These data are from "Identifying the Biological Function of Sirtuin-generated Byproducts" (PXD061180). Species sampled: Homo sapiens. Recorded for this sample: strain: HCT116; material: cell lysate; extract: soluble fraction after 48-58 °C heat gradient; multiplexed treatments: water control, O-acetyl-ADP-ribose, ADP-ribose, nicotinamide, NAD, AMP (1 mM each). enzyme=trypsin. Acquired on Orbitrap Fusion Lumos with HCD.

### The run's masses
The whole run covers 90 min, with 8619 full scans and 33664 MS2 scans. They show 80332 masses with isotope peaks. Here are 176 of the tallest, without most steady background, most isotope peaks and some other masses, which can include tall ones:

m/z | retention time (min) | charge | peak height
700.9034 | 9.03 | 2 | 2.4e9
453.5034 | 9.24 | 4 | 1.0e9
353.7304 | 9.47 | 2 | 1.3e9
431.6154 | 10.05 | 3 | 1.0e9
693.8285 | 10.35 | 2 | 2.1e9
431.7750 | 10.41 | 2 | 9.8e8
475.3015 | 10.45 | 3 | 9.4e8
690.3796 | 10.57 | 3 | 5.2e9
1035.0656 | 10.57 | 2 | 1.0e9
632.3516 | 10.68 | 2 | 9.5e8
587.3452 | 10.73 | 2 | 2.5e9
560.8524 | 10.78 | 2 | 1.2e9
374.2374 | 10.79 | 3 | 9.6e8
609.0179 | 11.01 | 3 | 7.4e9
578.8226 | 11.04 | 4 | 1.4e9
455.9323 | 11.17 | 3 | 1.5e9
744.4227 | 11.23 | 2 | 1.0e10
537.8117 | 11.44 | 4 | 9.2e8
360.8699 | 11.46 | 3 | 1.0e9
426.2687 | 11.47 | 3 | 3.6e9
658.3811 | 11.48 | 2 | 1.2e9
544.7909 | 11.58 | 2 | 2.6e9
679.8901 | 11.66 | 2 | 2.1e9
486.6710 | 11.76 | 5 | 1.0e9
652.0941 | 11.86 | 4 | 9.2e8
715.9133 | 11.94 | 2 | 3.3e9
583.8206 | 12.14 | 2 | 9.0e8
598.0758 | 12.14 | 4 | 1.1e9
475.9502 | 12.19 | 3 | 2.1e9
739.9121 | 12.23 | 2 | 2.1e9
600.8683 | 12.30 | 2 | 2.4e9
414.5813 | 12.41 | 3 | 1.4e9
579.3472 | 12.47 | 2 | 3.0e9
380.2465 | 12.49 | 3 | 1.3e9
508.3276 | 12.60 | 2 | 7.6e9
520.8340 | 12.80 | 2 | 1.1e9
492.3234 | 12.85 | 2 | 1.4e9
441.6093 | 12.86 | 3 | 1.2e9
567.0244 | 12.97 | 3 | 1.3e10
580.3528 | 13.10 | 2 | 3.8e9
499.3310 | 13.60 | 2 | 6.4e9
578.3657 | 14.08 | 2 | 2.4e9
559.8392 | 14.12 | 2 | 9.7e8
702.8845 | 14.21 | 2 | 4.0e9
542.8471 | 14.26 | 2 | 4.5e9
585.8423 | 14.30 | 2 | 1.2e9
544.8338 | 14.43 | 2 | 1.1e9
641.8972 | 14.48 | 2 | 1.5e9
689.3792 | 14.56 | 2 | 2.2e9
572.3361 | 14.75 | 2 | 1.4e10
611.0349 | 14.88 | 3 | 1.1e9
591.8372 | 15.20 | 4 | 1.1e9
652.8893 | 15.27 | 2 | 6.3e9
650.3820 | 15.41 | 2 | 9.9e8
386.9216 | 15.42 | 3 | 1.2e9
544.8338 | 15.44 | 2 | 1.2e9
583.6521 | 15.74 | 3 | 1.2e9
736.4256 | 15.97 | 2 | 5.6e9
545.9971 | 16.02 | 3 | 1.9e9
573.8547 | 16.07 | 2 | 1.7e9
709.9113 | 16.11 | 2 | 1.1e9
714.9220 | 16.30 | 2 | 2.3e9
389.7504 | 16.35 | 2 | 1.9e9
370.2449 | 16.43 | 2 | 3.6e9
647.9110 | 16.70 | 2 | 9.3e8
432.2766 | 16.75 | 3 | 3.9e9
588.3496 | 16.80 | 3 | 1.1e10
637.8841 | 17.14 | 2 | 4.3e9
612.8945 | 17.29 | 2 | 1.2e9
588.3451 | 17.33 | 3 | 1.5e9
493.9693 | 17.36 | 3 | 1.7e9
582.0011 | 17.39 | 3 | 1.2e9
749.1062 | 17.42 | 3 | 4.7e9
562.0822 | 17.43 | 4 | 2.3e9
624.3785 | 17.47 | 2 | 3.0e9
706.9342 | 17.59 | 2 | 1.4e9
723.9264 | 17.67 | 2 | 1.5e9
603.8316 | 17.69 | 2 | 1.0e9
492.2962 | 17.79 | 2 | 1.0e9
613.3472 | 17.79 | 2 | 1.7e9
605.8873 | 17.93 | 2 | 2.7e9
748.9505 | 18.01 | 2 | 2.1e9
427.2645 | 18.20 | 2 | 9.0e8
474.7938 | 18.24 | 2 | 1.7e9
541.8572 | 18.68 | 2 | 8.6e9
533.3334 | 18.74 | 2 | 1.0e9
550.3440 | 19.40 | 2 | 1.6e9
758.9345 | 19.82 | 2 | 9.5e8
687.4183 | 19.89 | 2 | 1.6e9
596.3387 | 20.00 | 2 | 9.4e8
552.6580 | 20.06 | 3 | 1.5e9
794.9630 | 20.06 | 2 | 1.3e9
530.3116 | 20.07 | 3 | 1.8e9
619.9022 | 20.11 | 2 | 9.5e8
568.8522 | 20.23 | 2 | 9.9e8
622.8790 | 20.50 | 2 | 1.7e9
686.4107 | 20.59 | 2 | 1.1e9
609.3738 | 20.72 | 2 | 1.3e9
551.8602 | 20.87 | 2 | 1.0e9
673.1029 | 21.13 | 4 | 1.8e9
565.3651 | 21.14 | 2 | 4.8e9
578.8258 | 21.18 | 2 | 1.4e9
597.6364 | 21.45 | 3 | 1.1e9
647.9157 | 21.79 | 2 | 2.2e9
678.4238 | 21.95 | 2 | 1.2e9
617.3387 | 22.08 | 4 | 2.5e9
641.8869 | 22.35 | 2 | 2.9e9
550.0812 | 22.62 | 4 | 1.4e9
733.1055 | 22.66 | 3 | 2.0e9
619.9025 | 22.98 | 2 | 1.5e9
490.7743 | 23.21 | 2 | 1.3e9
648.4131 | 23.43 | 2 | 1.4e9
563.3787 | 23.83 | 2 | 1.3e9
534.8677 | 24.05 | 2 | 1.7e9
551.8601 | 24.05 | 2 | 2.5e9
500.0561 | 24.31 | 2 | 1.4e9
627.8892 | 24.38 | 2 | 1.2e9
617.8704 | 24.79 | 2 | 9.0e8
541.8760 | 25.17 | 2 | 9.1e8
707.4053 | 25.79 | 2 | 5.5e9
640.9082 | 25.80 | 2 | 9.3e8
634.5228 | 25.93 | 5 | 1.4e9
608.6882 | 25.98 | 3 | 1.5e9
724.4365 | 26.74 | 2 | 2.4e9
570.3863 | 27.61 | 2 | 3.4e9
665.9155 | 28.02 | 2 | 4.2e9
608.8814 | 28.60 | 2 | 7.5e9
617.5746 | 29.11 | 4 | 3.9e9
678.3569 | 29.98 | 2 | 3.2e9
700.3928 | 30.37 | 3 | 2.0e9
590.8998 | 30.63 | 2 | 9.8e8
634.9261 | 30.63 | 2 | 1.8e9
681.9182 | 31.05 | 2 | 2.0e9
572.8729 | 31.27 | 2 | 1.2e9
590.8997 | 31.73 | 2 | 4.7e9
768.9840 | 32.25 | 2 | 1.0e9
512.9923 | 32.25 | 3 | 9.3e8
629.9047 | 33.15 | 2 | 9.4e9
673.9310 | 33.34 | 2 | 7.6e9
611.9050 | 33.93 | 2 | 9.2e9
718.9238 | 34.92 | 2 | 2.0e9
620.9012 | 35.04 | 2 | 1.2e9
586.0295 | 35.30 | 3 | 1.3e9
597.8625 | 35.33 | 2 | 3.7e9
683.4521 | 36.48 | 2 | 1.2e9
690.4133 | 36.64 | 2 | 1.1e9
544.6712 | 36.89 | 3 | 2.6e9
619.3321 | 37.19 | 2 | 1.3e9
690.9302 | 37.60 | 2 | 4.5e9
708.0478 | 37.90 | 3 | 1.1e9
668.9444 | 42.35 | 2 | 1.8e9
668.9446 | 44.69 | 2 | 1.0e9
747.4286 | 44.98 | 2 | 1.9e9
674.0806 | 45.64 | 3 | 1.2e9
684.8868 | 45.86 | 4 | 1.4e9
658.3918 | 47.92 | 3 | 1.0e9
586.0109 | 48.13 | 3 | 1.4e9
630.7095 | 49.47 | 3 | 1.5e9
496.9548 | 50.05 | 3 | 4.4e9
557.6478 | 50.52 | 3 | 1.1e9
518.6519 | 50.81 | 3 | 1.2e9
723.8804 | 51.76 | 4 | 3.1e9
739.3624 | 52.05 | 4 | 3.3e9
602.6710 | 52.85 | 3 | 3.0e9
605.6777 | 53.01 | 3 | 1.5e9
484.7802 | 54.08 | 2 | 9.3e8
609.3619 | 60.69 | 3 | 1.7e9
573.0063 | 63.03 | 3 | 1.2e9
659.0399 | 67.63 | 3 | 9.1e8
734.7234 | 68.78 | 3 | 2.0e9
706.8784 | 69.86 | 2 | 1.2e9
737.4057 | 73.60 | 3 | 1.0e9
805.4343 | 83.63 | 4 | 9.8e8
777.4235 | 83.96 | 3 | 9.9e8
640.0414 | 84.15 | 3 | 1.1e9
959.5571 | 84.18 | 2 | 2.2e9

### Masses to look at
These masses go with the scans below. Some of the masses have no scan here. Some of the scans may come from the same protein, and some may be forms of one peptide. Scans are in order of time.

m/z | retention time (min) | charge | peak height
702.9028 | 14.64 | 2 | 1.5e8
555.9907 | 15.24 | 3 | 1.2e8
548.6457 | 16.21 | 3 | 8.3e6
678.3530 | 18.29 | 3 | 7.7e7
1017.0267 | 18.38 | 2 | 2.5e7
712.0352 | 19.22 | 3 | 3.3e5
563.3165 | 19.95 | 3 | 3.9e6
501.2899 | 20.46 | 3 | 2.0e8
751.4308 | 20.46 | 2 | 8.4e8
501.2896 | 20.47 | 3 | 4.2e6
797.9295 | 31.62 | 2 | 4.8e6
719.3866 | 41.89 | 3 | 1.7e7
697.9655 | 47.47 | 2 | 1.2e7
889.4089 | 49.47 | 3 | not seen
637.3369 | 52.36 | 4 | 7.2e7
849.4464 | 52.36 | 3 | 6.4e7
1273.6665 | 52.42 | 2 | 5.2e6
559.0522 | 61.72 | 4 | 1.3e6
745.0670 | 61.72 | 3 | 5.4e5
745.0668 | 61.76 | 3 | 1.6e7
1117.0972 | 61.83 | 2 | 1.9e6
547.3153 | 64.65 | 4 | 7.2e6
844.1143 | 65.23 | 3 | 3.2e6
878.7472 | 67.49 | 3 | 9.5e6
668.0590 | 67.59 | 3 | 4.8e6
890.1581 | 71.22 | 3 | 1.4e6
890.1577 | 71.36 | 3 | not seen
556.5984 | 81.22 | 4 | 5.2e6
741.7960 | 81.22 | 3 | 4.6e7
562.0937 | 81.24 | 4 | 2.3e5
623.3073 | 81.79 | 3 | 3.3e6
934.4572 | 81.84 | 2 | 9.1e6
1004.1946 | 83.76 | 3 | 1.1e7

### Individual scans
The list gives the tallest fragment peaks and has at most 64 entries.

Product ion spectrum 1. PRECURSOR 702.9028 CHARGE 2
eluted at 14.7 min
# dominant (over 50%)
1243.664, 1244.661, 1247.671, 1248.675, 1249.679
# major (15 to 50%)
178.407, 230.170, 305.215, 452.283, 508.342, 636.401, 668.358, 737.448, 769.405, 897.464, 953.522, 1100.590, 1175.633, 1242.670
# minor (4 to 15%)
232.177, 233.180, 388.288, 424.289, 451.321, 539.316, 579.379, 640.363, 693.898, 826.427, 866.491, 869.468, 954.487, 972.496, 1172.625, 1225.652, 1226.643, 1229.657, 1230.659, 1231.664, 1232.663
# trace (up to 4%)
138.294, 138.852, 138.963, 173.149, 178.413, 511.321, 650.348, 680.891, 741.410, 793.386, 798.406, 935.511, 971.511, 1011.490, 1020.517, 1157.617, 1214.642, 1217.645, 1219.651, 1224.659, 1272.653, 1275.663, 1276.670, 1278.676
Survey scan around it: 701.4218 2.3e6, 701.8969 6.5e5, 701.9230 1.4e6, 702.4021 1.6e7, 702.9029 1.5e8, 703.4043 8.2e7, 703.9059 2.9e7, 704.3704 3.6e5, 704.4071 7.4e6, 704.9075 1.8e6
Sequence: (tmtpro)-FSETGAGK(tmtpro)
Match confidence: 99%
Matched peaks:
451.321	y1+
508.342	y2+
579.379	y3+
636.401	y4+
737.448	y5+
866.491	y6+
953.522	y7+
452.283	b1+
539.316	b2+
668.358	b3+
769.405	b4+
826.427	b5+
897.464	b6+
954.487	b7+
935.511	y7-H2O+
650.348	b3-H2O+
424.289	a1+
511.321	a2+
640.363	a3+
741.410	a4+
869.468	a6+
693.898	parent-H2O++
305.215	whole tag

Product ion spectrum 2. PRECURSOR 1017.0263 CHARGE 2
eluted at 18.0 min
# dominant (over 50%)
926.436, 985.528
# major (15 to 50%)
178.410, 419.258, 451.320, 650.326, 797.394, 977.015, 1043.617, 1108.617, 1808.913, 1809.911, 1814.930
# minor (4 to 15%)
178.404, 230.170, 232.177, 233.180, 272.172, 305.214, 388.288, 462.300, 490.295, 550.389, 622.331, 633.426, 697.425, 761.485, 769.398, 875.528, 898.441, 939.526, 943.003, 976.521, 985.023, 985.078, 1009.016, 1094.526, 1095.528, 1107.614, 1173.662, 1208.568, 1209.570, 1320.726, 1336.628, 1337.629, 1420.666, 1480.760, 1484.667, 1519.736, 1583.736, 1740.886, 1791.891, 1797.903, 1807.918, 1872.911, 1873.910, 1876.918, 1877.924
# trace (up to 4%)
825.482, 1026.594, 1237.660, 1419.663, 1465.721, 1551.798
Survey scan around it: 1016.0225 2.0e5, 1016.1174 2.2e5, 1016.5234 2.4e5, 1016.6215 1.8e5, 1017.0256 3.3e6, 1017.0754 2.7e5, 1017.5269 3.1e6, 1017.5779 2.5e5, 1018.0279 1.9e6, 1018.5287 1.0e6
Sequence: (tmtpro)-NAC(cam)FEPANQM(ox)VK(tmtpro)
Match confidence: 99%
Matched peaks:
451.320	y1+
550.389	y2+
697.425	y3+
825.482	y4+
939.526	y5+
1107.614	y7+
419.258	b1+
490.295	b2+
650.326	b3+
797.394	b4+
926.436	b5+
1094.526	b7+
1208.568	b8+
1336.628	b9+
633.426	y3-CH4SO+
761.485	y4-CH4SO+
875.528	y5-CH4SO+
1043.617	y7-CH4SO+
1419.663	b10-CH4SO+
462.300	a2+
622.331	a3+
769.398	a4+
898.441	a5+
985.023	parent-CH4SO++
305.214	whole tag
1108.617	y7+ isotope
1209.570	b8+ isotope
1337.629	b9+ isotope

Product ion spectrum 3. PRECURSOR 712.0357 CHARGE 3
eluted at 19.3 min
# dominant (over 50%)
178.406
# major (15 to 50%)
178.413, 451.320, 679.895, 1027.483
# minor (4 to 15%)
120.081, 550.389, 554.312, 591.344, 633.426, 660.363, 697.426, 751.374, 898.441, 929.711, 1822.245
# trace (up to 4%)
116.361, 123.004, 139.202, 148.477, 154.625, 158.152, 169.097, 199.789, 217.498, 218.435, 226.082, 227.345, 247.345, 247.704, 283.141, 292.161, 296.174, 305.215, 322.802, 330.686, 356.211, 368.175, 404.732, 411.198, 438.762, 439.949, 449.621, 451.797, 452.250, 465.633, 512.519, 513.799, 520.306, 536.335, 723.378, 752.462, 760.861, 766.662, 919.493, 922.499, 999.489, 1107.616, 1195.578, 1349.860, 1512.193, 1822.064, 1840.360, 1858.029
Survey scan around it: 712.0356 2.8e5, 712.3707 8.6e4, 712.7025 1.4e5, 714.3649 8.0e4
Relative to scan 2, the neutral mass is about 101.05 Da heavier. The peaks in common include that scan's y1+, y2+, y3+ and y7+. Moved by the same mass: that scan's b1+ to 520.306 (b2+ here), b2+ to 591.344 (b3+ here), b3+ to 751.374 (b4+ here), b4+ to 898.441 (b5+ here), b5+ to 1027.483 (b6+ here).
Sequence: (tmtpro)-TNAC(cam)FEPANQM(ox)VK(tmtpro)
Match confidence: 99%
Matched peaks:
451.320	y1+
550.389	y2+
697.426	y3+
1107.616	y7+
554.312	y7++
520.306	b2+
591.344	b3+
751.374	b4+
898.441	b5+
1027.483	b6+
1195.578	b8+
633.426	y3-CH4SO+
404.732	y4-NH3++
922.499	y5-NH3+
723.378	a4+
999.489	a6+
283.141	internal PAN
411.198	internal PANQ
120.081	imm F
305.215	whole tag

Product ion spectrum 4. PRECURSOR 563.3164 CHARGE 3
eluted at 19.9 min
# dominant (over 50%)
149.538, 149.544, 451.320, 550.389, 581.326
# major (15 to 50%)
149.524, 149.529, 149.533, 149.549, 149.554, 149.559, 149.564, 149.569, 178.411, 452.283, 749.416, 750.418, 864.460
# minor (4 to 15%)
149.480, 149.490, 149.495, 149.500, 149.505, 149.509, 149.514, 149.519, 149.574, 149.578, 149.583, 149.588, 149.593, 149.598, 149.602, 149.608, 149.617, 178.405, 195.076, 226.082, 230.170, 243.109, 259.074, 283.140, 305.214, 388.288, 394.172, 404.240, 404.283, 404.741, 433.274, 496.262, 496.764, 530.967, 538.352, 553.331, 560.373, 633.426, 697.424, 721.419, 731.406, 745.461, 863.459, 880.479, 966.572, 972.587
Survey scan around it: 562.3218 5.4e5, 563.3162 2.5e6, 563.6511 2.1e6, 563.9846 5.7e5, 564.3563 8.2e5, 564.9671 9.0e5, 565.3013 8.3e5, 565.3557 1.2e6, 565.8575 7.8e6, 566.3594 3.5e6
Against scan 2, this peptide measures about 345.11 Da lighter. Recurring here: that scan's y1+, y2+ and y3+. Moved by the same mass: that scan's b4+ to 452.283 (b1+ here), b5+ to 581.326 (b2+ here), b7+ to 749.416 (b4+ here), b8+ to 863.459 (b5+ here).
Sequence: (tmtpro)-FEPANQM(ox)VK(tmtpro)
Match confidence: 99%
Matched peaks:
451.320	y1+
550.389	y2+
697.424	y3+
452.283	b1+
581.326	b2+
749.416	b4+
863.459	b5+
633.426	y3-CH4SO+
731.406	b4-H2O+
553.331	a2+
721.419	a4+
283.140	internal PAN
305.214	whole tag

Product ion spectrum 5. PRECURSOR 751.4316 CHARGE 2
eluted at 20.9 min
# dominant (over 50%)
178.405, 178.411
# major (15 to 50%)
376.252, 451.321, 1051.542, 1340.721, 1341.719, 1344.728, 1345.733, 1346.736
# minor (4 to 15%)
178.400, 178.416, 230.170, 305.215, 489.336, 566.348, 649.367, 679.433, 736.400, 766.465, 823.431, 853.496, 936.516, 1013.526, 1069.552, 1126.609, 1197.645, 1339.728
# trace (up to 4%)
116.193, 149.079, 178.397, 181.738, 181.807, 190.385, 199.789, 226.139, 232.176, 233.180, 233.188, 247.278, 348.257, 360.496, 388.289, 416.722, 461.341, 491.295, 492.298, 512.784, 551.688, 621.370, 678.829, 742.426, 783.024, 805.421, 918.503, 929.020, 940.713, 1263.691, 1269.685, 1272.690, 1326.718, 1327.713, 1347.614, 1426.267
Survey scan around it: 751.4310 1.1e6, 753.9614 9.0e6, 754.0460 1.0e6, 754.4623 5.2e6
Sequence: (tmtpro)-AIC(cam)SSIDK(tmtpro)
Match confidence: 99%
Matched peaks:
451.321	y1+
566.348	y2+
679.433	y3+
766.465	y4+
853.496	y5+
1013.526	y6+
1126.609	y7+
376.252	b1+
489.336	b2+
649.367	b3+
736.400	b4+
823.431	b5+
936.516	b6+
1051.542	b7+
805.421	b5-H2O+
918.503	b6-H2O+
348.257	a1+
461.341	a2+
621.370	a3+
742.426	parent-H2O++
305.215	whole tag

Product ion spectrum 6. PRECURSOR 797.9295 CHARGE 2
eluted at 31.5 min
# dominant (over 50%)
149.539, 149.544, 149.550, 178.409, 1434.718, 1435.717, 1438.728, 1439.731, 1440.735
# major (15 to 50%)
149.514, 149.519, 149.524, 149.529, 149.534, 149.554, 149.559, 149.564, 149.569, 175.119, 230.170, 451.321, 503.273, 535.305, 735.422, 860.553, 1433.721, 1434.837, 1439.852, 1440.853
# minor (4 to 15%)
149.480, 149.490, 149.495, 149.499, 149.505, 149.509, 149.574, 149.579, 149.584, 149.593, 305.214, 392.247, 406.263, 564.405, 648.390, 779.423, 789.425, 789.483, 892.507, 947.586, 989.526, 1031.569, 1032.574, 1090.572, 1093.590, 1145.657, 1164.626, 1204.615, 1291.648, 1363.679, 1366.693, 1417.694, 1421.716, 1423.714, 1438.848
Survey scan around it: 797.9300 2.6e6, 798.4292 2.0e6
Sequence: (tmtpro)-SNTTAIAEAWAR
Match confidence: 70%
Matched peaks:
175.119	y1+
503.273	y4+
392.247	b1+
779.423	b5+
892.507	b6+
305.214	whole tag

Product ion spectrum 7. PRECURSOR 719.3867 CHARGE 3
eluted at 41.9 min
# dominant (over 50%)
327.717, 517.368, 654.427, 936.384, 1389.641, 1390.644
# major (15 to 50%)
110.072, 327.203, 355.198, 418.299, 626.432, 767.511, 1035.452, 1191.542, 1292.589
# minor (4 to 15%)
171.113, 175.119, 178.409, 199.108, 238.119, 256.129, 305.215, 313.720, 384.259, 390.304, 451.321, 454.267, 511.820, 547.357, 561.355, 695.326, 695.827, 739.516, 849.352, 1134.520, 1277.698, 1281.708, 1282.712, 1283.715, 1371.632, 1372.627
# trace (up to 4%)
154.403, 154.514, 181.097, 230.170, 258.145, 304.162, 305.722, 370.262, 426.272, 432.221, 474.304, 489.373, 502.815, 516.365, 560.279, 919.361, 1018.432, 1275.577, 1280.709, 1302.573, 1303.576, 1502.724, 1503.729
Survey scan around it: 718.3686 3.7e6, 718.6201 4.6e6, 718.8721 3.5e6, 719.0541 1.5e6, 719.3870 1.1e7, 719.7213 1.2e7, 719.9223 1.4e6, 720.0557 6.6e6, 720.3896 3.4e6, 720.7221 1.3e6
Sequence: (tmtpro)-IVHLPTGVVSEC(cam)QQER
Match confidence: 99%
Matched peaks:
175.119	y1+
304.162	y2+
432.221	y3+
560.279	y4+
849.352	y6+
936.384	y7+
1035.452	y8+
1134.520	y9+
1191.542	y10+
1292.589	y11+
1389.641	y12+
695.326	y12++
1502.724	y13+
418.299	b1+
517.368	b2+
654.427	b3+
327.717	b3++
767.511	b4+
384.259	b4++
511.820	b7++
561.355	b8++
919.361	y7-NH3+
1018.432	y8-NH3+
1371.632	y12-H2O+
1372.627	y12-NH3+
474.304	b6-H2O++
502.815	b7-H2O++
390.304	a1+
489.373	a2+
626.432	a3+
739.516	a4+
171.113	internal PT-CO
181.097	internal PT-H2O
199.108	internal PT
238.119	internal PTG-H2O
256.129	internal PTG
258.145	internal TGV
355.198	internal PTGV
454.267	internal PTGVV
110.072	imm H
305.215	whole tag
695.827	y12++ isotope
1390.644	y12+ isotope
1503.729	y13+ isotope

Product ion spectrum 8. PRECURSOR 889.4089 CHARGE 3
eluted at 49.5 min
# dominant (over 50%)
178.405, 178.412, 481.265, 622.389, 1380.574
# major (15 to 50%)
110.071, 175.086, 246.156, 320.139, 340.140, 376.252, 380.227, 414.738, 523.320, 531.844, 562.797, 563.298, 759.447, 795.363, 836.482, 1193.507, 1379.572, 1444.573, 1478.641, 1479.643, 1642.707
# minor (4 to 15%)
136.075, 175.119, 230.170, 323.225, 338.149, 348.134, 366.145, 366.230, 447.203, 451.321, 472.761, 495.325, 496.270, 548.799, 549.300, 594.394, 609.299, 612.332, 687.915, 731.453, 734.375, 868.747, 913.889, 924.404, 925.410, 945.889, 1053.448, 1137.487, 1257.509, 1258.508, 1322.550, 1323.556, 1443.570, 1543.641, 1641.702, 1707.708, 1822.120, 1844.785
Sequence: (tmtpro)-AFVHW(ox)YVGEGM(ox)EEGEFSEAR
Match confidence: 90%
Matched peaks:
175.119	y1+
246.156	y2+
609.299	y5+
795.363	y7+
924.404	y8+
1053.448	y9+
1257.509	y11+
1443.570	y13+
376.252	b1+
523.320	b2+
622.389	b3+
759.447	b4+
380.227	b4++
481.265	b5++
562.797	b6++
612.332	b7++
1193.507	y11-CH4SO+
1322.550	y12-CH4SO+
1379.572	y13-CH4SO+
1478.641	y14-CH4SO+
1641.702	y15-CH4SO+
1137.487	y19-NH3++
495.325	a2+
594.394	a3+
731.453	a4+
338.149	internal W(ox)Y-CO
340.140	internal HW(ox)
366.145	internal W(ox)Y
110.071	imm H
136.075	imm Y
563.298	b6++ isotope
925.410	y8+ isotope
1258.508	y11+ isotope
1323.556	y12-CH4SO+ isotope
1380.574	y13-CH4SO+ isotope
1479.643	y14-CH4SO+ isotope

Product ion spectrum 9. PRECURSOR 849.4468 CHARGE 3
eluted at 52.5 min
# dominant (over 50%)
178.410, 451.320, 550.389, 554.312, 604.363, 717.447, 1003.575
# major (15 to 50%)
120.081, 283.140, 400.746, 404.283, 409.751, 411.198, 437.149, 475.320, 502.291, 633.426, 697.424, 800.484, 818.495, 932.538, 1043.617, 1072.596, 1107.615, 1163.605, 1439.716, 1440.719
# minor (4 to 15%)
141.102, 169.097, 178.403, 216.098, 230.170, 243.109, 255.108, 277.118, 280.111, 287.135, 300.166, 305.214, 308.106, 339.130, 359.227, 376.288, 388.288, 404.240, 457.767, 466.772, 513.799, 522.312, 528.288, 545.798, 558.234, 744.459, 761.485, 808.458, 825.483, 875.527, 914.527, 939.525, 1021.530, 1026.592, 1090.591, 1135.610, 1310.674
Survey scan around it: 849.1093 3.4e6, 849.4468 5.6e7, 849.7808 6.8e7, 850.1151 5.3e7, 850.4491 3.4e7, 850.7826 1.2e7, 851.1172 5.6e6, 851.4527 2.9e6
Against scan 3, this peptide measures about 412.23 Da heavier. The peaks in common include scan 3's y1+, y2+, y3+, y7+ and y7++. Shifted by that mass: that scan's b2+ to 932.538 (b6+ here), b3+ to 1003.575 (b7+ here), b4+ to 1163.605 (b8+ here), b5+ to 1310.674 (b9+ here), b6+ to 1439.716 (b10+ here).
Sequence: (tmtpro)-VAEITNAC(cam)FEPANQM(ox)VK(tmtpro)
Match confidence: 99%
Matched peaks:
451.320	y1+
550.389	y2+
697.424	y3+
825.483	y4+
939.525	y5+
1107.615	y7+
554.312	y7++
404.283	b1+
475.320	b2+
604.363	b3+
717.447	b4+
818.495	b5+
932.538	b6+
1003.575	b7+
1163.605	b8+
1310.674	b9+
1439.716	b10+
633.426	y3-CH4SO+
761.485	y4-CH4SO+
808.458	y4-NH3+
875.527	y5-CH4SO+
1043.617	y7-CH4SO+
1090.591	y7-NH3+
522.312	y7-CH4SO++
545.798	y7-NH3++
800.484	b5-H2O+
914.527	b6-H2O+
376.288	a1+
1135.610	a8+
141.102	internal PA-CO
169.097	internal PA
216.098	internal TN
243.109	internal NQ
277.118	internal FE
280.111	internal C(cam)F-CO
283.140	internal PAN
287.135	internal TNA
308.106	internal C(cam)F
411.198	internal PANQ
437.149	internal C(cam)FE
558.234	internal PANQM(ox)
120.081	imm F
305.214	whole tag
1440.719	b10+ isotope

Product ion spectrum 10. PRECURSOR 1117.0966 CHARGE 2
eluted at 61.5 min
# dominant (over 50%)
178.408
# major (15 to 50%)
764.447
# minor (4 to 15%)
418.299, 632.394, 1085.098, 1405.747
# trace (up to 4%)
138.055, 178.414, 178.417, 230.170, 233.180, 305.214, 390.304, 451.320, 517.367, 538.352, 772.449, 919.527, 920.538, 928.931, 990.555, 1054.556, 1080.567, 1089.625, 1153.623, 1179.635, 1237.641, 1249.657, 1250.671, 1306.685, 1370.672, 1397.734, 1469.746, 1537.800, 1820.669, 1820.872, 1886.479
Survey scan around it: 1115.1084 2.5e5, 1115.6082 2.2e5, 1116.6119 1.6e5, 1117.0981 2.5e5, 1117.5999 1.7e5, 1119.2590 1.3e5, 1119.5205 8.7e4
Sequence: (tmtpro)-IVDGM(ox)FAVC(cam)GVPESK(tmtpro)
Match confidence: 99%
Matched peaks:
451.320	y1+
538.352	y2+
764.447	y4+
920.538	y6+
1080.567	y7+
1179.635	y8+
1250.671	y9+
1397.734	y10+
418.299	b1+
517.367	b2+
632.394	b3+
1054.556	b7+
1153.623	b8+
1370.672	b10+
1469.746	b11+
1537.800	y12-CH4SO+
772.449	b5-CH4SO+
919.527	b6-CH4SO+
990.555	b7-CH4SO+
1089.625	b8-CH4SO+
1249.657	b9-CH4SO+
1306.685	b10-CH4SO+
1405.747	b11-CH4SO+
390.304	a1+
1085.098	parent-CH4SO++
305.214	whole tag

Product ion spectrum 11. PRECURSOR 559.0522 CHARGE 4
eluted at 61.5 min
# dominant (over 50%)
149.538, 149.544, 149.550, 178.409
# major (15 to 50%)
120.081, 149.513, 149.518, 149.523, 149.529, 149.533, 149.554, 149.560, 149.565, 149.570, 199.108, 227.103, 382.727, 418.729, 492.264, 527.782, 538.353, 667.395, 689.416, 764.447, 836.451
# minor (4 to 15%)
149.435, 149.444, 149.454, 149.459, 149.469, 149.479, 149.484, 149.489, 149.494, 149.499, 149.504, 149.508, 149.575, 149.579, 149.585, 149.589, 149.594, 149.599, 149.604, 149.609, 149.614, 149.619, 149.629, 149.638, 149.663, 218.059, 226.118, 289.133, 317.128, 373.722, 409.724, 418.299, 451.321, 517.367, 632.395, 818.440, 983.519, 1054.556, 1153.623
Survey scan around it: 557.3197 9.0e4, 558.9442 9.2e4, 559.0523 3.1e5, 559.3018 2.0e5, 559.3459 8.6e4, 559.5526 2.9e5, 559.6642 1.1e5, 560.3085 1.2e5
The same neutral mass as scan 10, in a different charge state and at about the same time. Recurring here: that scan's b1+, b2+, b3+, b7+, b8+, y1+, y2+ and y4+.
Sequence: (tmtpro)-IVDGM(ox)FAVC(cam)GVPESK(tmtpro)
Match confidence: 99%
Matched peaks:
451.321	y1+
538.353	y2+
667.395	y3+
764.447	y4+
382.727	y4++
418.299	b1+
517.367	b2+
632.395	b3+
689.416	b4+
836.451	b5+
983.519	b6+
1054.556	b7+
1153.623	b8+
373.722	y4-H2O++
818.440	b5-H2O+
317.128	internal VC(cam)G
120.081	imm F

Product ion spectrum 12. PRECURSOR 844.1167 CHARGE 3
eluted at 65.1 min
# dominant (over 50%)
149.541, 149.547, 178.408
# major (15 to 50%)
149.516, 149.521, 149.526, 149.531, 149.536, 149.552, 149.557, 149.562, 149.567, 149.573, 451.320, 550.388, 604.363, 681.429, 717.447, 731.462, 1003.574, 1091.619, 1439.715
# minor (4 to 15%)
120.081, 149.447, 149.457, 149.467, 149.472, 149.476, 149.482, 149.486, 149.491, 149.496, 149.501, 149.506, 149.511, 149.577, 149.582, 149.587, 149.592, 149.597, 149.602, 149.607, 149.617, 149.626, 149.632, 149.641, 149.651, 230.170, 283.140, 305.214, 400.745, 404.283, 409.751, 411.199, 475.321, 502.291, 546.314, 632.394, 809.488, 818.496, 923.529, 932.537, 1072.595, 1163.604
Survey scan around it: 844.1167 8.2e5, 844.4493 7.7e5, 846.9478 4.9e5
Against scan 9, this peptide measures about 15.99 Da lighter. Shared peaks include that scan's b4+, b5+, b6+, b7+, b8+, b10+, y1+ and y2+. Shifted by that mass, divided by the ion's charge: scan 9's y3+ to 681.429, y4+ to 809.488, y5+ to 923.529, y7+ to 1091.619, y7++ to 546.314.
Sequence: (tmtpro)-VAEITNAC(cam)FEPANQMVK(tmtpro)
Match confidence: 99%
Matched peaks:
451.320	y1+
550.388	y2+
681.429	y3+
809.488	y4+
923.529	y5+
1091.619	y7+
546.314	y7++
404.283	b1+
475.321	b2+
604.363	b3+
717.447	b4+
818.496	b5+
932.537	b6+
1003.574	b7+
1163.604	b8+
1439.715	b10+
283.140	internal PAN
411.199	internal PANQ
120.081	imm F
305.214	whole tag

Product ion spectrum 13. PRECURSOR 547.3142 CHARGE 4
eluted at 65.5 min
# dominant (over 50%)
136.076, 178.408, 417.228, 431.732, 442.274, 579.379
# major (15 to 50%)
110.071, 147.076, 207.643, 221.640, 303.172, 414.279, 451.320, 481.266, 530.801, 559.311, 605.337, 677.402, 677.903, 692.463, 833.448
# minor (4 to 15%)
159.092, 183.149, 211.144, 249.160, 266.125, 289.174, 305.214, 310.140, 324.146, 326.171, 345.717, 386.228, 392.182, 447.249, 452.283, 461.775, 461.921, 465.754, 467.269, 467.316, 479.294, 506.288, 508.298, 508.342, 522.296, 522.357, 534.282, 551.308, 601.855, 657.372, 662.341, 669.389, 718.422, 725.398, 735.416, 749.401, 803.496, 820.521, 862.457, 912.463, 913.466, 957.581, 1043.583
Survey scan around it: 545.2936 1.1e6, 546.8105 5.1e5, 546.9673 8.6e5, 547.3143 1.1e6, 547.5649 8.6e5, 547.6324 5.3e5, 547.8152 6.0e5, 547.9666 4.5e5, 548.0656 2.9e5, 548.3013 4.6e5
Sequence: (tmtpro)-HYLDPLWHQLGAK(tmtpro)
Match confidence: 99%
Matched peaks:
451.320	y1+
522.357	y2+
579.379	y3+
692.463	y4+
820.521	y5+
957.581	y6+
479.294	y6++
677.402	y9++
442.274	b1+
221.640	b1++
605.337	b2+
303.172	b2++
718.422	b3+
833.448	b4+
417.228	b4++
465.754	b5++
1043.583	b6+
522.296	b6++
803.496	y5-NH3+
414.279	a1+
183.149	internal PL-CO
211.144	internal PL
266.125	internal HQ
324.146	internal WH
326.171	internal LDP
392.182	internal YLD
534.282	internal PLWH
662.341	internal PLWHQ
110.071	imm H
136.076	imm Y
159.092	imm W
305.214	whole tag
677.903	y9++ isotope

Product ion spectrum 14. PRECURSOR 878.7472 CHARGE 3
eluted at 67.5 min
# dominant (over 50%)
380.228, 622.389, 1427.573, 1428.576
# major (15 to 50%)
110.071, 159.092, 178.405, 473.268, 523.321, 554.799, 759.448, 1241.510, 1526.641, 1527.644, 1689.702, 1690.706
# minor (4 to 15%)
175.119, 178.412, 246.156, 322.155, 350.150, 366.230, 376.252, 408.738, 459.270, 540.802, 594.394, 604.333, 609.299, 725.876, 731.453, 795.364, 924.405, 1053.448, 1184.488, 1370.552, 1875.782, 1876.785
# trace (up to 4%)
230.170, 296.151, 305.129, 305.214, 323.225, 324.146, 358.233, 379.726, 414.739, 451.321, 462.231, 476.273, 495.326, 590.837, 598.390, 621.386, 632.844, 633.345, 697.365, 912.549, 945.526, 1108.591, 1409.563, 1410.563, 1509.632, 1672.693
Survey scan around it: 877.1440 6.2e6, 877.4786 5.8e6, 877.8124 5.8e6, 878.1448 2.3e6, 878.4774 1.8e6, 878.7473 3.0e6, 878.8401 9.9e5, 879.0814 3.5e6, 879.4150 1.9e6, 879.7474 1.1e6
Compared with scan 8, this peptide measures about 31.99 Da lighter. Shared peaks include that scan's b4+, b4++, y1+, y2+, y5+, y7+, y8+ and y9+.
Sequence: (tmtpro)-AFVHWYVGEGMEEGEFSEAR
Match confidence: 99%
Matched peaks:
175.119	y1+
246.156	y2+
462.231	y4+
609.299	y5+
795.364	y7+
924.405	y8+
1053.448	y9+
1184.488	y10+
1241.510	y11+
1370.552	y12+
1427.573	y13+
1526.641	y14+
1689.702	y15+
1875.782	y16+
376.252	b1+
523.321	b2+
622.389	b3+
759.448	b4+
380.228	b4++
945.526	b5+
473.268	b5++
1108.591	b6+
554.799	b6++
604.333	b7++
632.844	b8++
697.365	b9++
725.876	b10++
296.151	y5-H2O++
1409.563	y13-H2O+
1672.693	y15-NH3+
495.326	a2+
594.394	a3+
731.453	a4+
322.155	internal WY-CO
324.146	internal HW
350.150	internal WY
110.071	imm H
159.092	imm W
305.214	whole tag
633.345	b8++ isotope
1410.563	y13-H2O+ isotope
1428.576	y13+ isotope
1527.644	y14+ isotope
1690.706	y15+ isotope
1876.785	y16+ isotope

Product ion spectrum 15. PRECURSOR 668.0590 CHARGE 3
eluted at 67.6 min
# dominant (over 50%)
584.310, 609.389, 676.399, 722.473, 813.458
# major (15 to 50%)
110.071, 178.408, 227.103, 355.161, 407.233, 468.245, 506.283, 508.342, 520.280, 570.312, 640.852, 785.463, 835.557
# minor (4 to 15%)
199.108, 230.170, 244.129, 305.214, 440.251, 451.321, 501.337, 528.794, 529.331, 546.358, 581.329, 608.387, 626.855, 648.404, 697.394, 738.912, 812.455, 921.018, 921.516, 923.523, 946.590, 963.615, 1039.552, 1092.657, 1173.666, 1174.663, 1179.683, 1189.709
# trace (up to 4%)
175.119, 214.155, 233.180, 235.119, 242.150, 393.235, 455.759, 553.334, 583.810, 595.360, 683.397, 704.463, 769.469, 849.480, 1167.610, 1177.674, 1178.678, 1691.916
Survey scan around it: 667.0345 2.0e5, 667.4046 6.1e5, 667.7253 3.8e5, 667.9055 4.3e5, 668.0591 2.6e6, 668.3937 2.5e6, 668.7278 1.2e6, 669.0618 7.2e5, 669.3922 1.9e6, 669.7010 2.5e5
Sequence: no peptide assigned

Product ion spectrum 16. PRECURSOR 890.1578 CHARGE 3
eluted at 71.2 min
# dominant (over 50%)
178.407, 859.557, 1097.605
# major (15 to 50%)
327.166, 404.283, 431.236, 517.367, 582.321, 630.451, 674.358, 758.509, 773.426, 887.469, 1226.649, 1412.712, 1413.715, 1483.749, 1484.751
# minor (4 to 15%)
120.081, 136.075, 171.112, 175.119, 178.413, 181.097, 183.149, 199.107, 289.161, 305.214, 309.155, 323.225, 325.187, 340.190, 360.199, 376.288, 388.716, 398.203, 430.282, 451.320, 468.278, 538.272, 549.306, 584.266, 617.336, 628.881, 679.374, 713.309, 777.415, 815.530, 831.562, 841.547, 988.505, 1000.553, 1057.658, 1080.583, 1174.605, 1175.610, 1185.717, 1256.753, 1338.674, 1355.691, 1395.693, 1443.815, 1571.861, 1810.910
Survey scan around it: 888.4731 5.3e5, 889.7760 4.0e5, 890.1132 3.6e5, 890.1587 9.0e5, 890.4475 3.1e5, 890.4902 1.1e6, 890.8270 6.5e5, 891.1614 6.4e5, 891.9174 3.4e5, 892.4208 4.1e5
Sequence: (tmtpro)-VLLQTPTQAGEEPLNVGSVAAGGR
Match confidence: 99%
Matched peaks:
175.119	y1+
289.161	y3+
360.199	y4+
431.236	y5+
617.336	y7+
674.358	y8+
773.426	y9+
887.469	y10+
1000.553	y11+
1097.605	y12+
549.306	y12++
1226.649	y13+
1355.691	y14+
1412.712	y15+
1483.749	y16+
404.283	b1+
517.367	b2+
630.451	b3+
758.509	b4+
859.557	b5+
1057.658	b7+
1185.717	b8+
1256.753	b9+
1571.861	b12+
1080.583	y12-NH3+
1338.674	y14-NH3+
1395.693	y15-NH3+
841.547	b5-H2O+
376.288	a1+
831.562	a5+
171.112	internal VA
181.097	internal TP-H2O
199.107	internal TP
309.155	internal QTP-H2O
325.187	internal PLN
327.166	internal QTP
398.203	internal PTQA
584.266	internal PTQAGE
305.214	whole tag
1413.715	y15+ isotope
1484.751	y16+ isotope

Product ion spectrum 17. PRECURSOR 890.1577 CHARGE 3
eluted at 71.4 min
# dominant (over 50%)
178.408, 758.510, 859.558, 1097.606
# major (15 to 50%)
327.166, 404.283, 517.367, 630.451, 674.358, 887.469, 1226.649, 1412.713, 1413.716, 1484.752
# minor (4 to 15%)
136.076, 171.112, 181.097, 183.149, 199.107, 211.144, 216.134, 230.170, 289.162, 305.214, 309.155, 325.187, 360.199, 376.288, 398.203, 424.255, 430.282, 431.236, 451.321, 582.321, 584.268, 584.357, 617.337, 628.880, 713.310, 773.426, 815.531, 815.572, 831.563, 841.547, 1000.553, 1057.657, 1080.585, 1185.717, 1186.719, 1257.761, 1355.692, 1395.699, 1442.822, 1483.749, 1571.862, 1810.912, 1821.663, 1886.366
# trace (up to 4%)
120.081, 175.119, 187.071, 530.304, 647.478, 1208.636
Same precursor as scan 16 and at about the same time. Shared peaks include that scan's y9+, y10+, y11+, y12+, y13+, y14+, y15+ and y16+.
Sequence: (tmtpro)-VLLQTPTQAGEEPLNVGSVAAGGR
Match confidence: 99%
Matched peaks:
175.119	y1+
289.162	y3+
360.199	y4+
431.236	y5+
530.304	y6+
617.337	y7+
674.358	y8+
773.426	y9+
887.469	y10+
1000.553	y11+
1097.606	y12+
1226.649	y13+
1355.692	y14+
1412.713	y15+
1483.749	y16+
404.283	b1+
517.367	b2+
630.451	b3+
758.510	b4+
859.558	b5+
1057.657	b7+
1185.717	b8+
1442.822	b11+
1571.862	b12+
1080.585	y12-NH3+
1208.636	y13-H2O+
841.547	b5-H2O+
376.288	a1+
831.563	a5+
171.112	internal VA
181.097	internal TP-H2O
183.149	internal PL-CO
187.071	internal GE
199.107	internal TP
211.144	internal PL
309.155	internal QTP-H2O
325.187	internal PLN
327.166	internal QTP
398.203	internal PTQA
424.255	internal PLNV
584.268	internal PTQAGE
305.214	whole tag
1186.719	b8+ isotope
1413.716	y15+ isotope
1484.752	y16+ isotope

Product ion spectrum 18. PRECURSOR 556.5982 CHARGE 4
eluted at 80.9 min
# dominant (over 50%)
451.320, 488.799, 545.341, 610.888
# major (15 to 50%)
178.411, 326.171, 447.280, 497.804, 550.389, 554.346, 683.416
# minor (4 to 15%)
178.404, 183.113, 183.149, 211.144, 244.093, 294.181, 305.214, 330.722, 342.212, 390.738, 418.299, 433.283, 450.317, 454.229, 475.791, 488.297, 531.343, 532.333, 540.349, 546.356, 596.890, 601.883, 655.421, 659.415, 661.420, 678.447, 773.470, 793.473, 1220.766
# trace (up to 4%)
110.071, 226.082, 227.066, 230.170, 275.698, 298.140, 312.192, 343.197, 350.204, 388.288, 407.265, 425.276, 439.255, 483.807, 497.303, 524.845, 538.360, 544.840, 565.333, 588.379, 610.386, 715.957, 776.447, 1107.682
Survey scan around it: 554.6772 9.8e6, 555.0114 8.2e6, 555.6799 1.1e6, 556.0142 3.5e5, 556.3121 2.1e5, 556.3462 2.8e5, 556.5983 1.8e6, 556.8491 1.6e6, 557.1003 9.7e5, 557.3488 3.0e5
Sequence: (tmtpro)-LQHPLTILPIDQVK(tmtpro)
Match confidence: 99%
Matched peaks:
451.320	y1+
550.389	y2+
275.698	y2++
678.447	y3+
793.473	y4+
418.299	b1+
546.356	b2+
683.416	b3+
342.212	b3++
390.738	b4++
447.280	b5++
497.804	b6++
1107.682	b7+
554.346	b7++
1220.766	b8+
610.888	b8++
659.415	b9++
715.957	b10++
773.470	b11++
661.420	y3-NH3+
776.447	y4-NH3+
488.799	b6-H2O++
545.341	b7-H2O++
601.883	b8-H2O++
655.421	a3+
183.149	internal PL-CO
211.144	internal PL
244.093	internal DQ
294.181	internal PLT-H2O
312.192	internal PLT
326.171	internal PID
425.276	internal PLTI
439.255	internal LPID
454.229	internal PIDQ
538.360	internal PLTIL
110.071	imm H
305.214	whole tag

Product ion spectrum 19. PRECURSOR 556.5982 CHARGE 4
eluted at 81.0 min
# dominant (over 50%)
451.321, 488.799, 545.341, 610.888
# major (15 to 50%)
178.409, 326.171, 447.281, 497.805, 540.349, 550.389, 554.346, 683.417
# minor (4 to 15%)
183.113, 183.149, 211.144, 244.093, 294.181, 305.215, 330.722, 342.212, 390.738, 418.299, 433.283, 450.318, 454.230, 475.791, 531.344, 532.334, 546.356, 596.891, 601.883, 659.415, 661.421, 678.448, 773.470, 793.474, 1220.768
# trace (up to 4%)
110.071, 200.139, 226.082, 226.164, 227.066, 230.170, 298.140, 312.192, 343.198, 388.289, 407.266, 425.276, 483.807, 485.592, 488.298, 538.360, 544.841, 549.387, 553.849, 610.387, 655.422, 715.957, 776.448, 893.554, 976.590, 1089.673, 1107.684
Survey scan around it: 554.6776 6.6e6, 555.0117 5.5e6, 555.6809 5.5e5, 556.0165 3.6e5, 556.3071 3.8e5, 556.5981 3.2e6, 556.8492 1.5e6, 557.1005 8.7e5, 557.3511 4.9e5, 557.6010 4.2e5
Same precursor as scan 18 and at about the same time. The peaks in common include scan 18's b8++, b9++, b10++, b11++, y1+, y2+, y3+ and y4+.
Sequence: (tmtpro)-LQHPLTILPIDQVK(tmtpro)
Match confidence: 99%
Matched peaks:
451.321	y1+
226.164	y1++
550.389	y2+
678.448	y3+
793.474	y4+
418.299	b1+
546.356	b2+
683.417	b3+
342.212	b3++
390.738	b4++
893.554	b5+
447.281	b5++
497.805	b6++
1107.684	b7+
554.346	b7++
1220.768	b8+
610.888	b8++
659.415	b9++
715.957	b10++
773.470	b11++
661.421	y3-NH3+
776.448	y4-NH3+
976.590	b6-H2O+
488.799	b6-H2O++
1089.673	b7-H2O+
545.341	b7-H2O++
601.883	b8-H2O++
655.422	a3+
183.149	internal PL-CO
211.144	internal PL
244.093	internal DQ
294.181	internal PLT-H2O
312.192	internal PLT
326.171	internal PID
425.276	internal PLTI
454.230	internal PIDQ
538.360	internal PLTIL
110.071	imm H
305.215	whole tag

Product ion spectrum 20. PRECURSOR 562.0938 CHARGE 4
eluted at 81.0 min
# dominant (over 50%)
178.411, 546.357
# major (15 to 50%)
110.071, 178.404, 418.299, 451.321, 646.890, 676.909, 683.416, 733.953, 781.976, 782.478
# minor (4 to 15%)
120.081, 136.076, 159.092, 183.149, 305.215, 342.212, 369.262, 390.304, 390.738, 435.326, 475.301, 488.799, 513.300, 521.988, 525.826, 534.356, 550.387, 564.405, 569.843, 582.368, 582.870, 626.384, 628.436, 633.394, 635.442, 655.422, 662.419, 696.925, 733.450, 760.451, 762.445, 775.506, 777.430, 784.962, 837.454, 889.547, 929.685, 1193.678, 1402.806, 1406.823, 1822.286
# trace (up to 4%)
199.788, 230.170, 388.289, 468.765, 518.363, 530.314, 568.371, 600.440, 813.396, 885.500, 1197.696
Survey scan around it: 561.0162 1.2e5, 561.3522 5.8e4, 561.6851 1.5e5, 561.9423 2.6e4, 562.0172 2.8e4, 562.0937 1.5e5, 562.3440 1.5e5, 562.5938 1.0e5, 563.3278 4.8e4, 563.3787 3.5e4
Against scan 18, this peptide measures about 21.98 Da heavier. Shared peaks include that scan's b1+, b2+, b3+, b3++, b4++, y1+ and y2+.
Sequence: (tmtpro)-LQHPLTILPIDQVK(tmtpro) with a sodium ion in place of a proton (+21.982 Da) (unlocalised)
Match confidence: 90%
Matched peaks:
451.321	y1+
550.387	y2+
513.300	y6++
569.843	y7++
626.384	y8++
676.909	y9++
733.450	y10++
781.976	y11++
418.299	b1+
546.357	b2+
683.416	b3+
342.212	b3++
390.738	b4++
488.799	b6-H2O++
390.304	a1+
518.363	a2+
655.422	a3+
110.071	imm H
305.215	whole tag
733.953	y10++ isotope

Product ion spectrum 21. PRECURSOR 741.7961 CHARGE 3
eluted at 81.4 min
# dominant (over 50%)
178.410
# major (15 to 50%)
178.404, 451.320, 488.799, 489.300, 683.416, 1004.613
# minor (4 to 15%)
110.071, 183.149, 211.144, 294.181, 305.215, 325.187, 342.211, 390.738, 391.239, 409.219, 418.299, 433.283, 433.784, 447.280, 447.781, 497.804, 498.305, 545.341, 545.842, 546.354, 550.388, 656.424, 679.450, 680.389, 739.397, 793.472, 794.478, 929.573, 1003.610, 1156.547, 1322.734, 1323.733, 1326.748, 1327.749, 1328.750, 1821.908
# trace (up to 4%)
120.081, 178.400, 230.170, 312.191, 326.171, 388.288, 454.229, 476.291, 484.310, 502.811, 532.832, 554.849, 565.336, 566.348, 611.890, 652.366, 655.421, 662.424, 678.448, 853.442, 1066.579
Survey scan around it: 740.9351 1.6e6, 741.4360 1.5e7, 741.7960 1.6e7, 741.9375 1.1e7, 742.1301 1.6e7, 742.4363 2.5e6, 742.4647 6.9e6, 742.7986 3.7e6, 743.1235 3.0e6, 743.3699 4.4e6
The same neutral mass as scan 18, at another charge and at about the same time. Shared peaks include that scan's b3++, b4++, b5++, b6++, y1+, y2+, y3+ and y4+.
Sequence: (tmtpro)-LQHPLTILPIDQVK(tmtpro)
Match confidence: 99%
Matched peaks:
451.320	y1+
550.388	y2+
678.448	y3+
793.472	y4+
1003.610	y6+
418.299	b1+
546.354	b2+
683.416	b3+
342.211	b3++
390.738	b4++
447.280	b5++
497.804	b6++
488.799	b6-H2O++
545.341	b7-H2O++
655.421	a3+
294.181	internal PLT-H2O
312.191	internal PLT
326.171	internal PID
454.229	internal PIDQ
110.071	imm H
305.215	whole tag

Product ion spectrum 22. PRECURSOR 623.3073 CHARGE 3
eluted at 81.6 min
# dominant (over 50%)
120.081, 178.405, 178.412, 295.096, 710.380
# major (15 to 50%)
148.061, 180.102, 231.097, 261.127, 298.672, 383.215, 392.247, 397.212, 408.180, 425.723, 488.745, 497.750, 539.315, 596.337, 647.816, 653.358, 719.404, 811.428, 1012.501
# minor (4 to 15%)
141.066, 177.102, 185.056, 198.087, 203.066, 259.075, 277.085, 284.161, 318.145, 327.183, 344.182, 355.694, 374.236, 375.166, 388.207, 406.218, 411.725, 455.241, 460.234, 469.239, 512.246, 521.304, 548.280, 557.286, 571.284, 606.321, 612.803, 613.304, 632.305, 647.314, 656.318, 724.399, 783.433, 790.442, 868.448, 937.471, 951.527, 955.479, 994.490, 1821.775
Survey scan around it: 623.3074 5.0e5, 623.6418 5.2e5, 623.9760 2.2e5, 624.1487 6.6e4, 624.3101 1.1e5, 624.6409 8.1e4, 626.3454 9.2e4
Sequence: (tmtpro)-SFGGGTGSGFTSLLM(ox)E
Match confidence: 99%
Matched peaks:
148.061	y1+
295.096	y2+
408.180	y3+
392.247	b1+
539.315	b2+
596.337	b3+
653.358	b4+
710.380	b5+
811.428	b6+
868.448	b7+
955.479	b8+
1012.501	b9+
231.097	y2-CH4SO+
277.085	y2-H2O+
344.182	y3-CH4SO+
521.304	b2-H2O+
937.471	b8-H2O+
994.490	b9-H2O+
783.433	a6+
120.081	imm F

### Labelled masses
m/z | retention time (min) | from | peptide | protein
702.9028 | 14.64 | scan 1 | (tmtpro)-FSETGAGK(tmtpro) | TUBA1A (or a close relative)
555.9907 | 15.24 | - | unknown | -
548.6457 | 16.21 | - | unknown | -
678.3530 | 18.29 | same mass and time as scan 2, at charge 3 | (tmtpro)-NAC(cam)FEPANQM(ox)VK(tmtpro) | TUBA1A (or a close relative)
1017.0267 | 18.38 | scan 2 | (tmtpro)-NAC(cam)FEPANQM(ox)VK(tmtpro) | TUBA1A (or a close relative)
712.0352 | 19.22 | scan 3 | (tmtpro)-TNAC(cam)FEPANQM(ox)VK(tmtpro) | TUBA1A (or a close relative)
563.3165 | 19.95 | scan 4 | (tmtpro)-FEPANQM(ox)VK(tmtpro) | TUBA1A (or a close relative)
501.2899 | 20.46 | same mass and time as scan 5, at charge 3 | (tmtpro)-AIC(cam)SSIDK(tmtpro) | HARS2
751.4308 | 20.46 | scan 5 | (tmtpro)-AIC(cam)SSIDK(tmtpro) | HARS2
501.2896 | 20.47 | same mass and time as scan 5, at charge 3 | (tmtpro)-AIC(cam)SSIDK(tmtpro) | HARS2
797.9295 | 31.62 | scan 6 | (tmtpro)-SNTTAIAEAWAR (uncertain) | TUBA1A (or a close relative), if the peptide is right
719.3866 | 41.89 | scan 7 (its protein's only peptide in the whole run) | (tmtpro)-IVHLPTGVVSEC(cam)QQER | MTRF1L (rests on one peptide)
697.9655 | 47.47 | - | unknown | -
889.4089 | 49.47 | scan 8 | (tmtpro)-AFVHW(ox)YVGEGM(ox)EEGEFSEAR | TUBA1A (or a close relative)
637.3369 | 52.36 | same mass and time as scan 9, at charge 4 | (tmtpro)-VAEITNAC(cam)FEPANQM(ox)VK(tmtpro) | TUBA1A (or a close relative)
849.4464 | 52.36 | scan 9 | (tmtpro)-VAEITNAC(cam)FEPANQM(ox)VK(tmtpro) | TUBA1A (or a close relative)
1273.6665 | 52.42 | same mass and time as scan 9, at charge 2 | (tmtpro)-VAEITNAC(cam)FEPANQM(ox)VK(tmtpro) | TUBA1A (or a close relative)
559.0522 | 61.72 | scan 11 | (tmtpro)-IVDGM(ox)FAVC(cam)GVPESK(tmtpro) | HARS2
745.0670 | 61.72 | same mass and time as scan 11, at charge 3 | (tmtpro)-IVDGM(ox)FAVC(cam)GVPESK(tmtpro) | HARS2
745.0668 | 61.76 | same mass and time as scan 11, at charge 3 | (tmtpro)-IVDGM(ox)FAVC(cam)GVPESK(tmtpro) | HARS2
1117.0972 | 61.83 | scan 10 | (tmtpro)-IVDGM(ox)FAVC(cam)GVPESK(tmtpro) | HARS2
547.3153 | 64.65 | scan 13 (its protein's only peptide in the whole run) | (tmtpro)-HYLDPLWHQLGAK(tmtpro) | ERCC4 (rests on one peptide)
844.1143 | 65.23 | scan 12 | (tmtpro)-VAEITNAC(cam)FEPANQMVK(tmtpro) | TUBA1A (or a close relative)
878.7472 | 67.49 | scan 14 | (tmtpro)-AFVHWYVGEGMEEGEFSEAR | TUBA1A (or a close relative)
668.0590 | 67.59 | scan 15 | unknown | -
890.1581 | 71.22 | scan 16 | (tmtpro)-VLLQTPTQAGEEPLNVGSVAAGGR | HARS2
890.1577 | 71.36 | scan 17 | (tmtpro)-VLLQTPTQAGEEPLNVGSVAAGGR | HARS2
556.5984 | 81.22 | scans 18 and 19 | (tmtpro)-LQHPLTILPIDQVK(tmtpro) | SPRY4
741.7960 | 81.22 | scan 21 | (tmtpro)-LQHPLTILPIDQVK(tmtpro) | SPRY4
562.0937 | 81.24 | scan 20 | (tmtpro)-LQHPLTILPIDQVK(tmtpro) plus a sodium ion in place of a proton (+21.982 Da), site not determined | SPRY4
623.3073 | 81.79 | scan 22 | (tmtpro)-SFGGGTGSGFTSLLM(ox)E | TUBA1A (or a close relative)
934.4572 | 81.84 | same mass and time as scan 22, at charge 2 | (tmtpro)-SFGGGTGSGFTSLLM(ox)E | TUBA1A (or a close relative)
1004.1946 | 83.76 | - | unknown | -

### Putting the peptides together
- Scans 1, 2, 3, 4, 8, 9, 12, 14 and 22: 7 peptides of Tubulin alpha-1A chain (TUBA1A, Q71U36). These scans cover residues 53-60, 140-155, 288-304 and 403-422 of its 451 residues. Each could also come from a close relative. Scan 6 may belong here too.
- Scans 5, 10, 11, 16 and 17: 3 peptides of Histidine--tRNA ligase, mitochondrial (HARS2, P49590). These scans cover residues 217-231, 234-241 and 340-363 of its 506 residues.